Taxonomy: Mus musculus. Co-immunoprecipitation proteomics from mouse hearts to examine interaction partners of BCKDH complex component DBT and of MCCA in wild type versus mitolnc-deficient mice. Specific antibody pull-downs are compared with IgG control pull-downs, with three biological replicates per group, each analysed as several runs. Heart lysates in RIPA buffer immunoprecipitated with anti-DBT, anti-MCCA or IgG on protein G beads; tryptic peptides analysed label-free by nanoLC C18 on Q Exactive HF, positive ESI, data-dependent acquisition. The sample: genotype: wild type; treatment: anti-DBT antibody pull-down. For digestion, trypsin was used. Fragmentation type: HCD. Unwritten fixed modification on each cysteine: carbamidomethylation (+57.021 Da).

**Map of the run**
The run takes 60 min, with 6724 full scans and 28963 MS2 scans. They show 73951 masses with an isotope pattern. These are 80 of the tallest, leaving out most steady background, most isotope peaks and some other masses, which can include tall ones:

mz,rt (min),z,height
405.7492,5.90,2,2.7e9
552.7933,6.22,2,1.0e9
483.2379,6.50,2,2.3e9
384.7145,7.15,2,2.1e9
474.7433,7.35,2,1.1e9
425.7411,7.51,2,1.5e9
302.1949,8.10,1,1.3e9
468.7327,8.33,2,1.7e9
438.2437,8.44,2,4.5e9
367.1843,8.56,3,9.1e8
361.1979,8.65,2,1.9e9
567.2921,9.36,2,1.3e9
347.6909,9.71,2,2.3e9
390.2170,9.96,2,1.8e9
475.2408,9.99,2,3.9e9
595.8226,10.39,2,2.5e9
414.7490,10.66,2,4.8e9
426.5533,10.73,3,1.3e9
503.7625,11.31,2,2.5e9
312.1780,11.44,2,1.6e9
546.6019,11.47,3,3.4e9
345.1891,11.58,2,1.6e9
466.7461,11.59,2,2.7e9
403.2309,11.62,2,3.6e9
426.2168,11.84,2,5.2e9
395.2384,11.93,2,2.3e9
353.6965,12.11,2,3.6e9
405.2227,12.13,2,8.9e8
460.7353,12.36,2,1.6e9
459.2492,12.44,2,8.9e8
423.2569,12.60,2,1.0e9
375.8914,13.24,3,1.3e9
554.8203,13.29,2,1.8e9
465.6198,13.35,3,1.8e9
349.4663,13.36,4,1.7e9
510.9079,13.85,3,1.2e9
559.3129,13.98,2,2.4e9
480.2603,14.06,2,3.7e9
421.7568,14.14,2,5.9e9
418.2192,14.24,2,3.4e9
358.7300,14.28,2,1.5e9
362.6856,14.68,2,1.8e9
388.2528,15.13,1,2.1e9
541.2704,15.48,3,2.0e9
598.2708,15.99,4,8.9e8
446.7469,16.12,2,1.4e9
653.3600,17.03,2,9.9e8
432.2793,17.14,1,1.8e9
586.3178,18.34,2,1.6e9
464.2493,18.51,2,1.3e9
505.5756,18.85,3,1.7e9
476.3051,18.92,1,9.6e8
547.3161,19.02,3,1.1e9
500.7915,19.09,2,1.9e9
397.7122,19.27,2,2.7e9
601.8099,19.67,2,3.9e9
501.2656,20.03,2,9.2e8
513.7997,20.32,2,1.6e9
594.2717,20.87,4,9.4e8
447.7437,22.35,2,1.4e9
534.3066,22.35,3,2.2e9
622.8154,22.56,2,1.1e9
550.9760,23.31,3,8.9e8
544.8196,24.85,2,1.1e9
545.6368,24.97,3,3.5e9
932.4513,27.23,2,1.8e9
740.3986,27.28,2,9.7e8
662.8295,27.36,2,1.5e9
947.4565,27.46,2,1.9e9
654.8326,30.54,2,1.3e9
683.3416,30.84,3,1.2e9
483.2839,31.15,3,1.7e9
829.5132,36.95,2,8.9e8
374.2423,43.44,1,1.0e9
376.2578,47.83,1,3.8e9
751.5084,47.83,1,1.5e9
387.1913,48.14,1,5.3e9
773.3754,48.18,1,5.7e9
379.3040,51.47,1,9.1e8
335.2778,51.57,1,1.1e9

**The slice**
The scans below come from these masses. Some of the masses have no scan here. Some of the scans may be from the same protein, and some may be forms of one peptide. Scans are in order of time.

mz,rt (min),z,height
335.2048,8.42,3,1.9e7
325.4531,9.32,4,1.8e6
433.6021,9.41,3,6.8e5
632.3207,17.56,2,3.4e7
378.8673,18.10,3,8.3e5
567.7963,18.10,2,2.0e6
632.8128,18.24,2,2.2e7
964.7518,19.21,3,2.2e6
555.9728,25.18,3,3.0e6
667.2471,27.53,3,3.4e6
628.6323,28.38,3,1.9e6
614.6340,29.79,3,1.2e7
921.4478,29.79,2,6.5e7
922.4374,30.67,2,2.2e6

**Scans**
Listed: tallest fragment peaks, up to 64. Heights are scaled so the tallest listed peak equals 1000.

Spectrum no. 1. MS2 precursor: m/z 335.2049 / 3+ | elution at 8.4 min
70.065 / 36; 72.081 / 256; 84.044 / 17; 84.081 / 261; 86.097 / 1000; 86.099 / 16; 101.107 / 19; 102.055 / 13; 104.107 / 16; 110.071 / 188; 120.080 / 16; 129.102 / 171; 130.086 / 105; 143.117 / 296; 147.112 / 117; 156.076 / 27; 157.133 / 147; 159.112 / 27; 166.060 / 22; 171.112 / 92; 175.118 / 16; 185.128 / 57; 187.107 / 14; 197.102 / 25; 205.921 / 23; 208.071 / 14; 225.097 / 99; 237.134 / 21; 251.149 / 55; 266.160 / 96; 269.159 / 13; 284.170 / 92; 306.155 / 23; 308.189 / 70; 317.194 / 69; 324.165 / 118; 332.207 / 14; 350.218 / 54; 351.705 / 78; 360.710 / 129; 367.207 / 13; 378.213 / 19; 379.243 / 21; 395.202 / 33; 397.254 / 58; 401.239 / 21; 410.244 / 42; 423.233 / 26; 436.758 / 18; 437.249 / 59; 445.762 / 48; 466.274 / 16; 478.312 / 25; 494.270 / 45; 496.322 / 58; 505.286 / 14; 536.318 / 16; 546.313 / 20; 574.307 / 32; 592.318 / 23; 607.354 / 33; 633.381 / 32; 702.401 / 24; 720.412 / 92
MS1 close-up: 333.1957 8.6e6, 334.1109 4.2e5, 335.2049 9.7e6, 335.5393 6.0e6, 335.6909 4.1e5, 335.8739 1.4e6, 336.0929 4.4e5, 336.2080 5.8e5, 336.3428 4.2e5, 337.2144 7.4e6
Sequence: LAVSKMLNK
Match probability: 75%
Next best: none
Protein: Coatomer subunit gamma-2 (Copg2, Q9QXK3), if the peptide is right
Fragment annotation: imm(L/I) at 86.097 | internal AV-28 at 143.117 | imm(K-17) at 84.081 | imm(V) at 72.081 | y1-18 at 129.102 | a2 at 157.133 | y6^2 at 360.710 | y1 at 147.112 | y1-17 at 130.086 | internal AV at 171.112 | y6 at 720.412 | y6-18^2 at 351.705 | y5^2 at 317.194 | y8-17^2 at 437.249 | b2 at 185.128 | y8^2 at 445.762 | y7^2 at 410.244 | y5 at 633.381 | internal VS-28 at 159.112 | y6-18 at 702.401 | y7-18^2 at 401.239 | imm(K) at 101.107 | y8-18^2 at 436.758 | y4 at 505.286 | internal VS at 187.107

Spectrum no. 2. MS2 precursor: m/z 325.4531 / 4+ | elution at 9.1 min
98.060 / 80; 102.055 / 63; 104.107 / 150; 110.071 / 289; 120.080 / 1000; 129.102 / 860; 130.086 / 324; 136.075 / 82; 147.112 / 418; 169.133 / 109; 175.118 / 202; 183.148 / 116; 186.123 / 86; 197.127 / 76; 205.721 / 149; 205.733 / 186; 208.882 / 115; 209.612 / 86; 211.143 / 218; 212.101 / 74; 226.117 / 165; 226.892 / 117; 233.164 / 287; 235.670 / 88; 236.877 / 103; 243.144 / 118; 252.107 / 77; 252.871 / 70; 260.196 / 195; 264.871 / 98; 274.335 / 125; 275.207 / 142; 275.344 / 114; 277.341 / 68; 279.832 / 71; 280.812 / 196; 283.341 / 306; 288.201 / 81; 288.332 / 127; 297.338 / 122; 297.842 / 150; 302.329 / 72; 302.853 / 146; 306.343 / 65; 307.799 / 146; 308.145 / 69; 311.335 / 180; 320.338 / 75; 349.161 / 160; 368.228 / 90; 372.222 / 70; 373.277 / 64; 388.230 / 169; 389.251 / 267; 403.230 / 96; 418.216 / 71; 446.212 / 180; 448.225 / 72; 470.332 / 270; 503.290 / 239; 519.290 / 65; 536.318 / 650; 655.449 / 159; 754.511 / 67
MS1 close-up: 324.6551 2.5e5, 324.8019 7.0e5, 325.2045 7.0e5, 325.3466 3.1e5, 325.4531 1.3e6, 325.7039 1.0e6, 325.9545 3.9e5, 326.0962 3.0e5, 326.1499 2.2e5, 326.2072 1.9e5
Sequence: VPPNHVGKPLLK
Match probability: 99%
Next best: none
Protein: Protein FAM98A (Fam98a, Q3TJZ6)
Fragment annotation: y1-18 at 129.102 | y1 at 147.112 | y1-17 at 130.086 | imm(H) at 110.071 | y4 at 470.332 | y2 at 260.196 | y6 at 655.449 | a2 at 169.133 | y10^3 at 368.228 | y4^2 at 235.670 | b2 at 197.127 | y7 at 754.511 | y3 at 373.277

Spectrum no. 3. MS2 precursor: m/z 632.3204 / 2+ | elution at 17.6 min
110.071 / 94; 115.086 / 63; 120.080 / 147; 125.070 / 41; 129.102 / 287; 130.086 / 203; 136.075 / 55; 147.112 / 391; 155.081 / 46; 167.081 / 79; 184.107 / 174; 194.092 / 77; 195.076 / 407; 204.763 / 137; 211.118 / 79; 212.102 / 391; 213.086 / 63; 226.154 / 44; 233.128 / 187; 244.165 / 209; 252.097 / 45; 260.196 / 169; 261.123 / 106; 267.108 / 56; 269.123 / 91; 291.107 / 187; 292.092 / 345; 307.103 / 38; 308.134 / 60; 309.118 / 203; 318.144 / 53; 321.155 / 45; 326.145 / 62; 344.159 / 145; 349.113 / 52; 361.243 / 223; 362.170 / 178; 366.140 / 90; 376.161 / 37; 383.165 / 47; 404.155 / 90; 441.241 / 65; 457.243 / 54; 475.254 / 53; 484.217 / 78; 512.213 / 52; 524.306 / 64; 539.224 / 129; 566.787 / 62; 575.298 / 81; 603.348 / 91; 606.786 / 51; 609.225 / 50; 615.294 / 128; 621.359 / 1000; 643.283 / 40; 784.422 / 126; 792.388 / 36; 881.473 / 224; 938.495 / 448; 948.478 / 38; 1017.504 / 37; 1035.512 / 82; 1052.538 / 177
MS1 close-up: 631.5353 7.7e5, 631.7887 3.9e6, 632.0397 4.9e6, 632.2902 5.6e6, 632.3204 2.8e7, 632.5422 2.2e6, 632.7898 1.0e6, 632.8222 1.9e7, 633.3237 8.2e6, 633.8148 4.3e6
Sequence: NPNGPYPYTLK
Match probability: 99%
Next best: none
Protein: Heterogeneous nuclear ribonucleoprotein L (Hnrnpl, Q8R081)
Fragment annotation: y5 at 621.359 | y8 at 938.495 | b2-17 at 195.076 | b2 at 212.102 | y1 at 147.112 | y1-18 at 129.102 | y7 at 881.473 | y3 at 361.243 | y1-17 at 130.086 | b3-17 at 309.118 | internal PY-28 at 233.128 | internal PYT at 362.170 | y9 at 1052.538 | a2 at 184.107 | y2 at 260.196 | internal PYT-18 at 344.159 | y6 at 784.422 | internal PY at 261.123 | y5-18 at 603.348 | internal PNG at 269.123 | b4-17 at 366.140 | y9-17 at 1035.512 | y10^2 at 575.298 | b2-18 at 194.092 | y7^2 at 441.241 | y4 at 524.306 | y10-17^2 at 566.787 | b3 at 326.145 | b3-18 at 308.134 | imm(Y) at 136.075 | internal GPY at 318.144 | internal PYTL at 475.254 | b4 at 383.165 | internal GP at 155.081 | b6 at 643.283

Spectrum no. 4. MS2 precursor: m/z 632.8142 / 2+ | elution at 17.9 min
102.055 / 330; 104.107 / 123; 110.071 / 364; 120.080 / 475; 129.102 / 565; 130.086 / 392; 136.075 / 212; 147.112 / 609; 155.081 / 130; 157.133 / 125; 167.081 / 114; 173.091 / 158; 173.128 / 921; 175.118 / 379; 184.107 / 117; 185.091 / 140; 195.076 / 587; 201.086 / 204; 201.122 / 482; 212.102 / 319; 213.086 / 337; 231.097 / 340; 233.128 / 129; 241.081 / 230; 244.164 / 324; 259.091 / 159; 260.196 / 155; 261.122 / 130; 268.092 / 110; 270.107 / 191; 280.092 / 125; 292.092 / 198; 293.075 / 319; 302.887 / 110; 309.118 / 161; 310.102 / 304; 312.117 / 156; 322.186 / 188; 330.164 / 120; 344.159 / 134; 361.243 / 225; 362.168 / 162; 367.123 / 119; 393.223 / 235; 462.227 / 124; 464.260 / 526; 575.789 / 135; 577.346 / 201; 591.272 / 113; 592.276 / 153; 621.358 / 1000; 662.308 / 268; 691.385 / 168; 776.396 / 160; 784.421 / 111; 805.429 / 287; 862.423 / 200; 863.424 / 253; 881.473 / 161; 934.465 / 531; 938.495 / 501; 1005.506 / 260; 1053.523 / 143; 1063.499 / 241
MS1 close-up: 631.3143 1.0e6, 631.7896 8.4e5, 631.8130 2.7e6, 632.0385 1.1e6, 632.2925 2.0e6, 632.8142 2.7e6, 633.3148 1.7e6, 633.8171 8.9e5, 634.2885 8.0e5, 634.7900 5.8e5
Against scan 3, the neutral mass is about 0.99 Da heavier. Recurring here: scan 3's b2, y1, y2, y3, y5, y6, y7 and y8. Moved by the same mass, divided by the ion's charge: that scan's y9 to 1053.523, y10^2 to 575.789.
Sequence: NPN(deam)GPYPYTLK
Match probability: 99%
Next best: none
Protein: Heterogeneous nuclear ribonucleoprotein L (Hnrnpl, Q8R081)
Fragment annotation: y5 at 621.358 | y1 at 147.112 | b2-17 at 195.076 | y1-18 at 129.102 | y8 at 938.495 | y1-17 at 130.086 | b2 at 212.102 | b3-17 at 310.102 | y3 at 361.243 | imm(Y) at 136.075 | internal PN(deam)G at 270.107 | internal PYT at 362.168 | b3-18 at 309.118 | y7 at 881.473 | y2 at 260.196 | y9 at 1053.523 | y10^2 at 575.789 | internal PYT-18 at 344.159 | b4-17 at 367.123 | a2 at 184.107 | y6 at 784.421

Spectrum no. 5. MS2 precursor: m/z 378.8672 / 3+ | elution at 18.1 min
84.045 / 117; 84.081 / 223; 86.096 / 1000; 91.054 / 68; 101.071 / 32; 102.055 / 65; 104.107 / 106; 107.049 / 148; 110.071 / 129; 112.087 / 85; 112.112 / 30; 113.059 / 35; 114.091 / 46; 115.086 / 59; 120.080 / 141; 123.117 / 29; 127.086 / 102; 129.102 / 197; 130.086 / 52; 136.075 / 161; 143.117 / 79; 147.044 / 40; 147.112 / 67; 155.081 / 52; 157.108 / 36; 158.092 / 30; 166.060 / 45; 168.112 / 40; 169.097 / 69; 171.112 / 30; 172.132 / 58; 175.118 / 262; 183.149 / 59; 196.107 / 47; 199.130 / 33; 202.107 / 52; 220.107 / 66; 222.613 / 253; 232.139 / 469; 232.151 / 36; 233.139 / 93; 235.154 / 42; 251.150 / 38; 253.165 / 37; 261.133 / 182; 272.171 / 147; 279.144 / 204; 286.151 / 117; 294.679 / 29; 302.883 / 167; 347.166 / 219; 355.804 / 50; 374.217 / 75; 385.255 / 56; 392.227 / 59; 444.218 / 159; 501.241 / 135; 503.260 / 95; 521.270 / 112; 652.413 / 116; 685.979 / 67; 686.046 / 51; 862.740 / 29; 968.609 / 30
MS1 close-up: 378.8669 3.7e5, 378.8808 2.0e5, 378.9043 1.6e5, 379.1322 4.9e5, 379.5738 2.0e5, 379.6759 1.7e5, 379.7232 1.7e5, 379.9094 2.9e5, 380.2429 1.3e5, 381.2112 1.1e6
Sequence: (ac)-VHIEIGPDGR
Match probability: 85%
Next best: none
Protein: Heterogeneous nuclear ribonucleoprotein H (Hnrnph1, O35737) (or a close relative)
Fragment annotation: imm(L/I) at 86.096 | y2 at 232.139 | y1 at 175.118 | y4^2 at 222.613 | y3 at 347.166 | b2 at 279.144 | b2-18 at 261.133 | y4 at 444.218 | y5 at 501.241 | imm(H) at 110.071 | imm(E-18) at 84.045 | b4 at 521.270 | internal GP-28 at 127.086 | b4-18 at 503.260 | imm(R-17) at 112.087 | internal IG-28 at 143.117 | b3-18 at 374.217 | imm(E) at 102.055 | b3 at 392.227 | internal GP at 155.081 | a1 at 114.091 | a2 at 251.150 | y1-18 at 157.108 | internal IG at 171.112 | y1-17 at 158.092

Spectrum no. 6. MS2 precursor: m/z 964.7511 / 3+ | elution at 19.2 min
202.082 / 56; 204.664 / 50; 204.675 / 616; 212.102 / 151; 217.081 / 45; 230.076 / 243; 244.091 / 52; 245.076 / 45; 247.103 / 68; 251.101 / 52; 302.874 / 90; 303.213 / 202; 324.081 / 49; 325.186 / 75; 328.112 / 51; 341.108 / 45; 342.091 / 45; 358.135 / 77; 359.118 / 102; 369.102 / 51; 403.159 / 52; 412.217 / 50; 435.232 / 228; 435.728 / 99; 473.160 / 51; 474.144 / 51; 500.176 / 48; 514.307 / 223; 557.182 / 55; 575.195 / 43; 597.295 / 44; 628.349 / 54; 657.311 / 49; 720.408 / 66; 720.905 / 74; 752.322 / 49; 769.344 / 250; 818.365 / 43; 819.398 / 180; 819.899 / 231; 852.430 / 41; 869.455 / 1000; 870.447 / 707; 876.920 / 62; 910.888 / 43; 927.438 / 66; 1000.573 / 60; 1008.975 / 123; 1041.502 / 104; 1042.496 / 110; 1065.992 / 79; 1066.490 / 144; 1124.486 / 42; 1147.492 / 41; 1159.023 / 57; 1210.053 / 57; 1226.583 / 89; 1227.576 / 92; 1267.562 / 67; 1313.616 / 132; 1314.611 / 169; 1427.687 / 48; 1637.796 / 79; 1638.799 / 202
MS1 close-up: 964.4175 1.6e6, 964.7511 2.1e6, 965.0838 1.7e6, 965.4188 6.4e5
Sequence: NDQDTWDYTNPN(deam)LSGQGDPGSNPNKR at M+1
Match probability: 40%
Next best: NDQ(deam)DTWDYTN(deam)PNLSGQGDPGSNPNKR (35%); NDQ(deam)DTWDYTNPN(deam)LSGQGDPGSNPNKR (10%)
Protein: Heterogeneous nuclear ribonucleoprotein L (Hnrnpl, Q8R081)
Fragment annotation (best match): y8 at 869.455 | b2 at 230.076 | y16^2 at 819.899 | y8^2 at 435.232 | y4 at 514.307 | y2 at 303.213 | y16 at 1638.799 | y13+i at 1314.611 | internal NP at 212.102 | y20^2 at 1066.490 | y13 at 1313.616 | y19^2 at 1008.975 | y10+i at 1042.496 | y10 at 1041.502 | internal DQD at 359.118 | y12+i at 1227.576 | y12 at 1226.583 | b3 at 358.135 | y23^2 at 1267.562 | y18^2 at 927.438 | y17^2 at 876.920 | y22^2 at 1210.053 | a2 at 202.082 | b5-17 at 557.182 | y5 at 628.349 | internal DTW at 403.159 | internal DQ at 244.091 | b4 at 473.160 | y13^2 at 657.311 | internal DT at 217.081 | b3-17 at 341.108 | y8-17 at 852.430

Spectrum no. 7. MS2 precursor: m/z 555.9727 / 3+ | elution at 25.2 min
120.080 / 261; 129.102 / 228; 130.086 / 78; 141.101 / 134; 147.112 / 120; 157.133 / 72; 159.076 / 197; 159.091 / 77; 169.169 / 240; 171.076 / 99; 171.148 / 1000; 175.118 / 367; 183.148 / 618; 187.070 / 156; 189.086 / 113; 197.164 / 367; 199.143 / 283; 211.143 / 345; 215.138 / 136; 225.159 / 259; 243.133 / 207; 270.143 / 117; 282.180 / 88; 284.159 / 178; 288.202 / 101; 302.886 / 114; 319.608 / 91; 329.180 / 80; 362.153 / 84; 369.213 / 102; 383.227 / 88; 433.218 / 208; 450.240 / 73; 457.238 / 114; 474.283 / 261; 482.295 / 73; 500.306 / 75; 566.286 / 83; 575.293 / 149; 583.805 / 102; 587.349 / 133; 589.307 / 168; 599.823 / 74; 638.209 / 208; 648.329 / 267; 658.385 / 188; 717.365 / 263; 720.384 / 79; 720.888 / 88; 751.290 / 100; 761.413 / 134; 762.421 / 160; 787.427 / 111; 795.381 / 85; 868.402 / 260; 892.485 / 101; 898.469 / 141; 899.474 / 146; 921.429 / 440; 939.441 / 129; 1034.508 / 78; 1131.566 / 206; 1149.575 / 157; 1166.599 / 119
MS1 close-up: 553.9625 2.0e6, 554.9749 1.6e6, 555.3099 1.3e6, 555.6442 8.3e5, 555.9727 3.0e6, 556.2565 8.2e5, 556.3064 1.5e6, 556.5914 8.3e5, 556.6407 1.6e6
Sequence: VVSTLPITHQDWLR at M+1
Match probability: 50%
Next best: none
Fragment annotation: a2 at 171.148 | y1 at 175.118 | b2 at 199.143 | y5 at 717.365 | y3 at 474.283 | y4 at 589.307 | b4-18 at 369.213 | y2 at 288.202 | imm(W) at 159.091 | b5 at 500.306 | b5-18 at 482.295

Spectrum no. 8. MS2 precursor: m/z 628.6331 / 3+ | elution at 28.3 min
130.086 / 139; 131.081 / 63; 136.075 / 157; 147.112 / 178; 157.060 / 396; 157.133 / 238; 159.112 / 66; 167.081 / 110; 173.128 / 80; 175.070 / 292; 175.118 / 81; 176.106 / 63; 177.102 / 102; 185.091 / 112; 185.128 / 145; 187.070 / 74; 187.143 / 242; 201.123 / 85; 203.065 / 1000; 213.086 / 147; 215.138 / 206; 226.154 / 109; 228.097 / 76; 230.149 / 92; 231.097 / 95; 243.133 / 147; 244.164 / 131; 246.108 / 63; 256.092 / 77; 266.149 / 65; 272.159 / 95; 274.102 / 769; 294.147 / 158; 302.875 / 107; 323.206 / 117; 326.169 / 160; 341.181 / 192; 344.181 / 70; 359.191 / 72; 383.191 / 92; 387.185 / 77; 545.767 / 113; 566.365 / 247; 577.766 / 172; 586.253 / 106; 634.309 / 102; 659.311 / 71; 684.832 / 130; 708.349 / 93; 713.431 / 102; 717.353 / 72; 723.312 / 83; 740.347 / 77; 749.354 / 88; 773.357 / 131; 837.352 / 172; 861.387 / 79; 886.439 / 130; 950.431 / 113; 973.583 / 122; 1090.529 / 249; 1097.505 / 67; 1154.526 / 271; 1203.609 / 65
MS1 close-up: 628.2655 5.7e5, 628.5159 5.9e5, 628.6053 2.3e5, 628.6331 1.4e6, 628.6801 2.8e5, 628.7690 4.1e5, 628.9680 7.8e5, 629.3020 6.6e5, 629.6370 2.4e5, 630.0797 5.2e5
Sequence: SDALETLGFLNHYQ(deam)M(ox)K
Match probability: 98%
Next best: none
Protein: Heterogeneous nuclear ribonucleoprotein L (Hnrnpl, Q8R081)
Fragment annotation: b2 at 203.065 | b3 at 274.102 | a2 at 175.070 | y9 at 1154.526 | y9-64 at 1090.529 | internal TL-28 at 187.143 | internal AL-28 at 157.133 | internal TL at 215.138 | y1 at 147.112 | y6 at 837.352 | y9^2 at 577.766 | internal LET-18 at 326.169 | y2 at 294.147 | imm(Y) at 136.075 | internal ET-18 at 213.086 | internal LE at 243.133 | internal AL at 185.128 | y1-17 at 130.086 | y6-64 at 773.357 | y7-64 at 886.439 | y11^2 at 684.832 | y9-64^2 at 545.767 | y7 at 950.431 | y4 at 586.253 | y10^2 at 634.309 | internal ET at 231.097 | internal TLG at 272.159 | y2-64 at 230.149 | y12^2 at 749.354 | y5 at 723.312 | b4 at 387.185 | b3-18 at 256.092 | y12-18^2 at 740.347 | internal DA at 187.070 | a4 at 359.191 | y12-64^2 at 717.353 | y5-64 at 659.311 | internal LET at 344.181 | y8 at 1097.505 | y10-64 at 1203.609 | a3 at 246.108

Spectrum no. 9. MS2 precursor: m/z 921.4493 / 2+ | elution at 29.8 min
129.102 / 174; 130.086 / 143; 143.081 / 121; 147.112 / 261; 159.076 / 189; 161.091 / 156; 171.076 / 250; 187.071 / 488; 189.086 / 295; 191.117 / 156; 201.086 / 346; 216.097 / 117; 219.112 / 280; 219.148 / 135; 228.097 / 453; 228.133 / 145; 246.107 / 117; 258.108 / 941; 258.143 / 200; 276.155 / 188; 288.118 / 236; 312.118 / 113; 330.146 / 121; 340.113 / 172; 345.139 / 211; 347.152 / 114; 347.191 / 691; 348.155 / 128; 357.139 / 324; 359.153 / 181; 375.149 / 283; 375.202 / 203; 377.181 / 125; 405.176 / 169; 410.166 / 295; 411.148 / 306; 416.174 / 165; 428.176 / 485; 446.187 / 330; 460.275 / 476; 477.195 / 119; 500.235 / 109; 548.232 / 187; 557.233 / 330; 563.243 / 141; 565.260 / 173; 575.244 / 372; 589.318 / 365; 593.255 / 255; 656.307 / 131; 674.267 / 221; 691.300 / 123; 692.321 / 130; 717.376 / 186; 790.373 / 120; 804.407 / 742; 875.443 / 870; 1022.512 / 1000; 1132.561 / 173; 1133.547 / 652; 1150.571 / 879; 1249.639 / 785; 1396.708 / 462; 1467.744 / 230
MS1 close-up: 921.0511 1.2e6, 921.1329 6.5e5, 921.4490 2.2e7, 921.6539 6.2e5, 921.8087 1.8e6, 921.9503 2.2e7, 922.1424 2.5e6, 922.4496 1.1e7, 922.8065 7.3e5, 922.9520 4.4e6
Sequence: STGEAFVQFASQEIAEK
Match probability: 99%
Next best: none
Protein: Heterogeneous nuclear ribonucleoprotein H (Hnrnph1, O35737) (or a close relative)
Fragment annotation: y9 at 1022.512 | internal QE at 258.108 | y10 at 1150.571 | y8 at 875.443 | y11 at 1249.639 | y7 at 804.407 | y3 at 347.191 | y10-17 at 1133.547 | internal GE at 187.071 | b5-18 at 428.176 | y4 at 460.275 | y12 at 1396.708 | b3-18 at 228.097 | b6-18 at 575.244 | y5 at 589.318 | internal EA at 201.086 | b5 at 446.187 | b4-18 at 357.139 | b2 at 189.086 | b4 at 375.149 | internal AF at 219.112 | y1 at 147.112 | b6 at 593.255 | b2-18 at 171.076 | internal TGE at 288.118 | y13 at 1467.744 | internal SQE at 345.139 | internal FVQ at 375.202 | y2-18 at 258.143 | internal TG at 159.076 | y2 at 276.155 | y6 at 717.376 | internal TGEA at 359.153 | y1-18 at 129.102 | a6 at 565.260 | y10-18 at 1132.561 | internal GEAF at 405.176 | internal ASQE at 416.174 | internal AF-28 at 191.117 | a2 at 161.091 | internal VQ at 228.133 | y1-17 at 130.086 | b7 at 692.321 | internal EAF at 348.155 | internal EAF-18 at 330.146 | internal SQ at 216.097 | b3 at 246.107 | a4 at 347.152

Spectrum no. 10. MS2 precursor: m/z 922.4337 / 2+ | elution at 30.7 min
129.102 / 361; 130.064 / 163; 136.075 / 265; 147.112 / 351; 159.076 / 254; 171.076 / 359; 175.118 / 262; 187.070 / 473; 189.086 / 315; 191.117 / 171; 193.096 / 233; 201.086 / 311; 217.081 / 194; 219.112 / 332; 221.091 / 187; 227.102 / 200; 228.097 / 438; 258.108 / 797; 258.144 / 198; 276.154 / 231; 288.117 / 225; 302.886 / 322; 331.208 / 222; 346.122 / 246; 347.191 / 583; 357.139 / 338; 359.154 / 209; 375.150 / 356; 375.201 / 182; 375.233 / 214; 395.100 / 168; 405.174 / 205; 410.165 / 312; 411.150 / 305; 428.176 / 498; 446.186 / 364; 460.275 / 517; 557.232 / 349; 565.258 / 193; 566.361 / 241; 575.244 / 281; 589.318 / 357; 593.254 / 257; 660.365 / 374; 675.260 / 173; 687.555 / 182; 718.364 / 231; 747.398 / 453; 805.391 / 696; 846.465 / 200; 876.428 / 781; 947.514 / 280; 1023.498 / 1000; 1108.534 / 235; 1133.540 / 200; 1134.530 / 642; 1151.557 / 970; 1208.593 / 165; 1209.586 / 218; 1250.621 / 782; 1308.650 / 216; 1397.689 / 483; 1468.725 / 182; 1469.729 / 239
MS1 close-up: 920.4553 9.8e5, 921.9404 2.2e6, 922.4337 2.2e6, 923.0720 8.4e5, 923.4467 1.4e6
Sequence: STGEAFVQFASQ(deam)EIAEK at M+1
Match probability: 90%
Next best: none
Protein: Heterogeneous nuclear ribonucleoprotein H (Hnrnph1, O35737) (or a close relative)
Fragment annotation: y9 at 1023.498 | y10 at 1151.557 | internal GEA at 258.108 | y11 at 1250.621 | y8 at 876.428 | y7 at 805.391 | y10-17 at 1134.530 | y3 at 347.191 | y4 at 460.275 | b5-18 at 428.176 | y12 at 1397.689 | internal GE at 187.070 | b3-18 at 228.097 | b5 at 446.186 | y1-18 at 129.102 | b2-18 at 171.076 | y5 at 589.318 | b4 at 375.150 | y1 at 147.112 | b4-18 at 357.139 | internal AF at 219.112 | b2 at 189.086 | internal EA at 201.086 | b6-18 at 575.244 | b6 at 593.254 | internal TG at 159.076 | internal SQ(deam)E at 346.122 | y13+i at 1469.729 | y2 at 276.154 | y6 at 718.364 | internal TGE at 288.117 | internal TGEA at 359.154 | internal GEAF at 405.174 | y10-18 at 1133.540 | y2-18 at 258.144 | internal SQ(deam) at 217.081 | a6 at 565.258 | internal FVQ at 375.201 | y13 at 1468.725 | internal AF-28 at 191.117

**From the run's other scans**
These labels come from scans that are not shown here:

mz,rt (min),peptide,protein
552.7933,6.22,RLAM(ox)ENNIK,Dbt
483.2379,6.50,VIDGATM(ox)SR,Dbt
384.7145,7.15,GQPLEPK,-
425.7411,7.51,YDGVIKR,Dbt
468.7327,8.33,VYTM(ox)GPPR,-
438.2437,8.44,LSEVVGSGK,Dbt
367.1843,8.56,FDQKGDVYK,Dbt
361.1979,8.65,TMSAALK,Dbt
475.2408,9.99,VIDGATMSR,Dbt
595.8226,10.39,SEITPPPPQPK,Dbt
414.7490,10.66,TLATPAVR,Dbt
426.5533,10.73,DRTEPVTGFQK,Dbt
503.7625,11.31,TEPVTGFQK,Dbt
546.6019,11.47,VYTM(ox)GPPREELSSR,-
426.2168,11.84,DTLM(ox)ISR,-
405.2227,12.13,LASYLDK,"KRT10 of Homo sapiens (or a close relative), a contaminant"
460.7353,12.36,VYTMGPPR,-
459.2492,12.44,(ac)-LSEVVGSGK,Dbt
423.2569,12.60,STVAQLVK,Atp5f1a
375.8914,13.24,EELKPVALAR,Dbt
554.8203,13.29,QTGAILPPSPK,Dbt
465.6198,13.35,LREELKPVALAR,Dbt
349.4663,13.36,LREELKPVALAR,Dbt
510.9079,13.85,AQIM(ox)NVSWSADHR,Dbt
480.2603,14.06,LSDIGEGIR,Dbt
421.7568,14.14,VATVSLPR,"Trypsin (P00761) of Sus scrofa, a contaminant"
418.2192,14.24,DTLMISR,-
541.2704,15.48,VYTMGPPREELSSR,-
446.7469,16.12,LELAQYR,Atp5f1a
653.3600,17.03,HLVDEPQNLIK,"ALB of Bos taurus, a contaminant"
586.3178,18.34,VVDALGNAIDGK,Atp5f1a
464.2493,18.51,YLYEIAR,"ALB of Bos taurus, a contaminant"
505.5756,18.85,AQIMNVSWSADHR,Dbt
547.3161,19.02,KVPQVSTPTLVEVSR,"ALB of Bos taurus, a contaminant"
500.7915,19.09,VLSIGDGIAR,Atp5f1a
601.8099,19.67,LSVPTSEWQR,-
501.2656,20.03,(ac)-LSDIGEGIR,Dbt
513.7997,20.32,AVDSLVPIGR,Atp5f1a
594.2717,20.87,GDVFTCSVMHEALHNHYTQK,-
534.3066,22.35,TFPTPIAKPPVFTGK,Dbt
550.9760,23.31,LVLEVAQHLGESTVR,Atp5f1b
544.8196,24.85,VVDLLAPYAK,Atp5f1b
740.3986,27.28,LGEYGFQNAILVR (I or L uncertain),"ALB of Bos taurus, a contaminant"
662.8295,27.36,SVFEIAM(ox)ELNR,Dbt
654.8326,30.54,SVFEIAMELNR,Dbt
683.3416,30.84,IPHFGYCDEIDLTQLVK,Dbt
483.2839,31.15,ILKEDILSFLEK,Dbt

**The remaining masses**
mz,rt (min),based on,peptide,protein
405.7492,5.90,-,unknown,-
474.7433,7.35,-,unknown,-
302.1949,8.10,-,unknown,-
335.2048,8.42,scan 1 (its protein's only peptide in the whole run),LAVSKMLNK (uncertain),"Copg2, if the peptide is right (rests on one peptide)"
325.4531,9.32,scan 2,VPPNHVGKPLLK,Fam98a
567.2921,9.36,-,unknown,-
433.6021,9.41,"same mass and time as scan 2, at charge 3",VPPNHVGKPLLK,Fam98a
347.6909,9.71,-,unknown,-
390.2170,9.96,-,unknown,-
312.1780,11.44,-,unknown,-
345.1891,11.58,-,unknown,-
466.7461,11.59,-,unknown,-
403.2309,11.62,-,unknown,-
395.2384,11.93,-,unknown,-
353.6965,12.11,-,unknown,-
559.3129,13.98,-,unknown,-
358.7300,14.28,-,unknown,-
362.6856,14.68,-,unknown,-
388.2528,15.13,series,"probably an ethoxylated polymer, in a series with steps of C2H4O",-
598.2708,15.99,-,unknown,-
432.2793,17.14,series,"probably an ethoxylated polymer, in a series with steps of C2H4O",-
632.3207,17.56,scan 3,NPNGPYPYTLK,Hnrnpl
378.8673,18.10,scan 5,(ac)-VHIEIGPDGR,Hnrnph1 (or a close relative)
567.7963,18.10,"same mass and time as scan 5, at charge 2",(ac)-VHIEIGPDGR,Hnrnph1 (or a close relative)
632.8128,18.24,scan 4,NPN(deam)GPYPYTLK,Hnrnpl
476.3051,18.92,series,"probably an ethoxylated polymer, in a series with steps of C2H4O",-
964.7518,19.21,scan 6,NDQDTWDYTNPN(deam)LSGQGDPGSNPNKR at M+1 (modification uncertain),Hnrnpl
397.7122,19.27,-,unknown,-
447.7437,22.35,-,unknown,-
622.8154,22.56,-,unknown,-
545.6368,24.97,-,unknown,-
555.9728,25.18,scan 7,VVSTLPITHQDWLR at M+1 (uncertain),-
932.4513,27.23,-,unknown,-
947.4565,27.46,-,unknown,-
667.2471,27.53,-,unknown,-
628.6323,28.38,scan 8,SDALETLGFLNHYQ(deam)M(ox)K,Hnrnpl
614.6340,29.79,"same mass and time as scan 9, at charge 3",STGEAFVQFASQEIAEK,Hnrnph1 (or a close relative)
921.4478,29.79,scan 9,STGEAFVQFASQEIAEK,Hnrnph1 (or a close relative)
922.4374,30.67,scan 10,STGEAFVQFASQ(deam)EIAEK at M+1,Hnrnph1 (or a close relative)
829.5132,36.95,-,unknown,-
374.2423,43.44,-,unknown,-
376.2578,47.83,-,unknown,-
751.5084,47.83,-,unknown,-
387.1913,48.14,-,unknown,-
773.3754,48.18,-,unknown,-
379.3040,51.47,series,"probably an ethoxylated polymer, in a series with steps of C2H4O",-
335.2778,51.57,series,"probably an ethoxylated polymer, in a series with steps of C2H4O",-

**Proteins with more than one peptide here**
- Scans 3, 4, 6 and 8: 3 peptides of Heterogeneous nuclear ribonucleoprotein L (Hnrnpl, Q8R081). These scans cover residues 275-300 and 550-576 of its 586 residues.
- Scans 5, 9 and 10: 2 peptides of Heterogeneous nuclear ribonucleoprotein H (Hnrnph1, O35737). These scans cover residues 151-167 and 317-326 of its 449 residues. Each could also come from a close relative.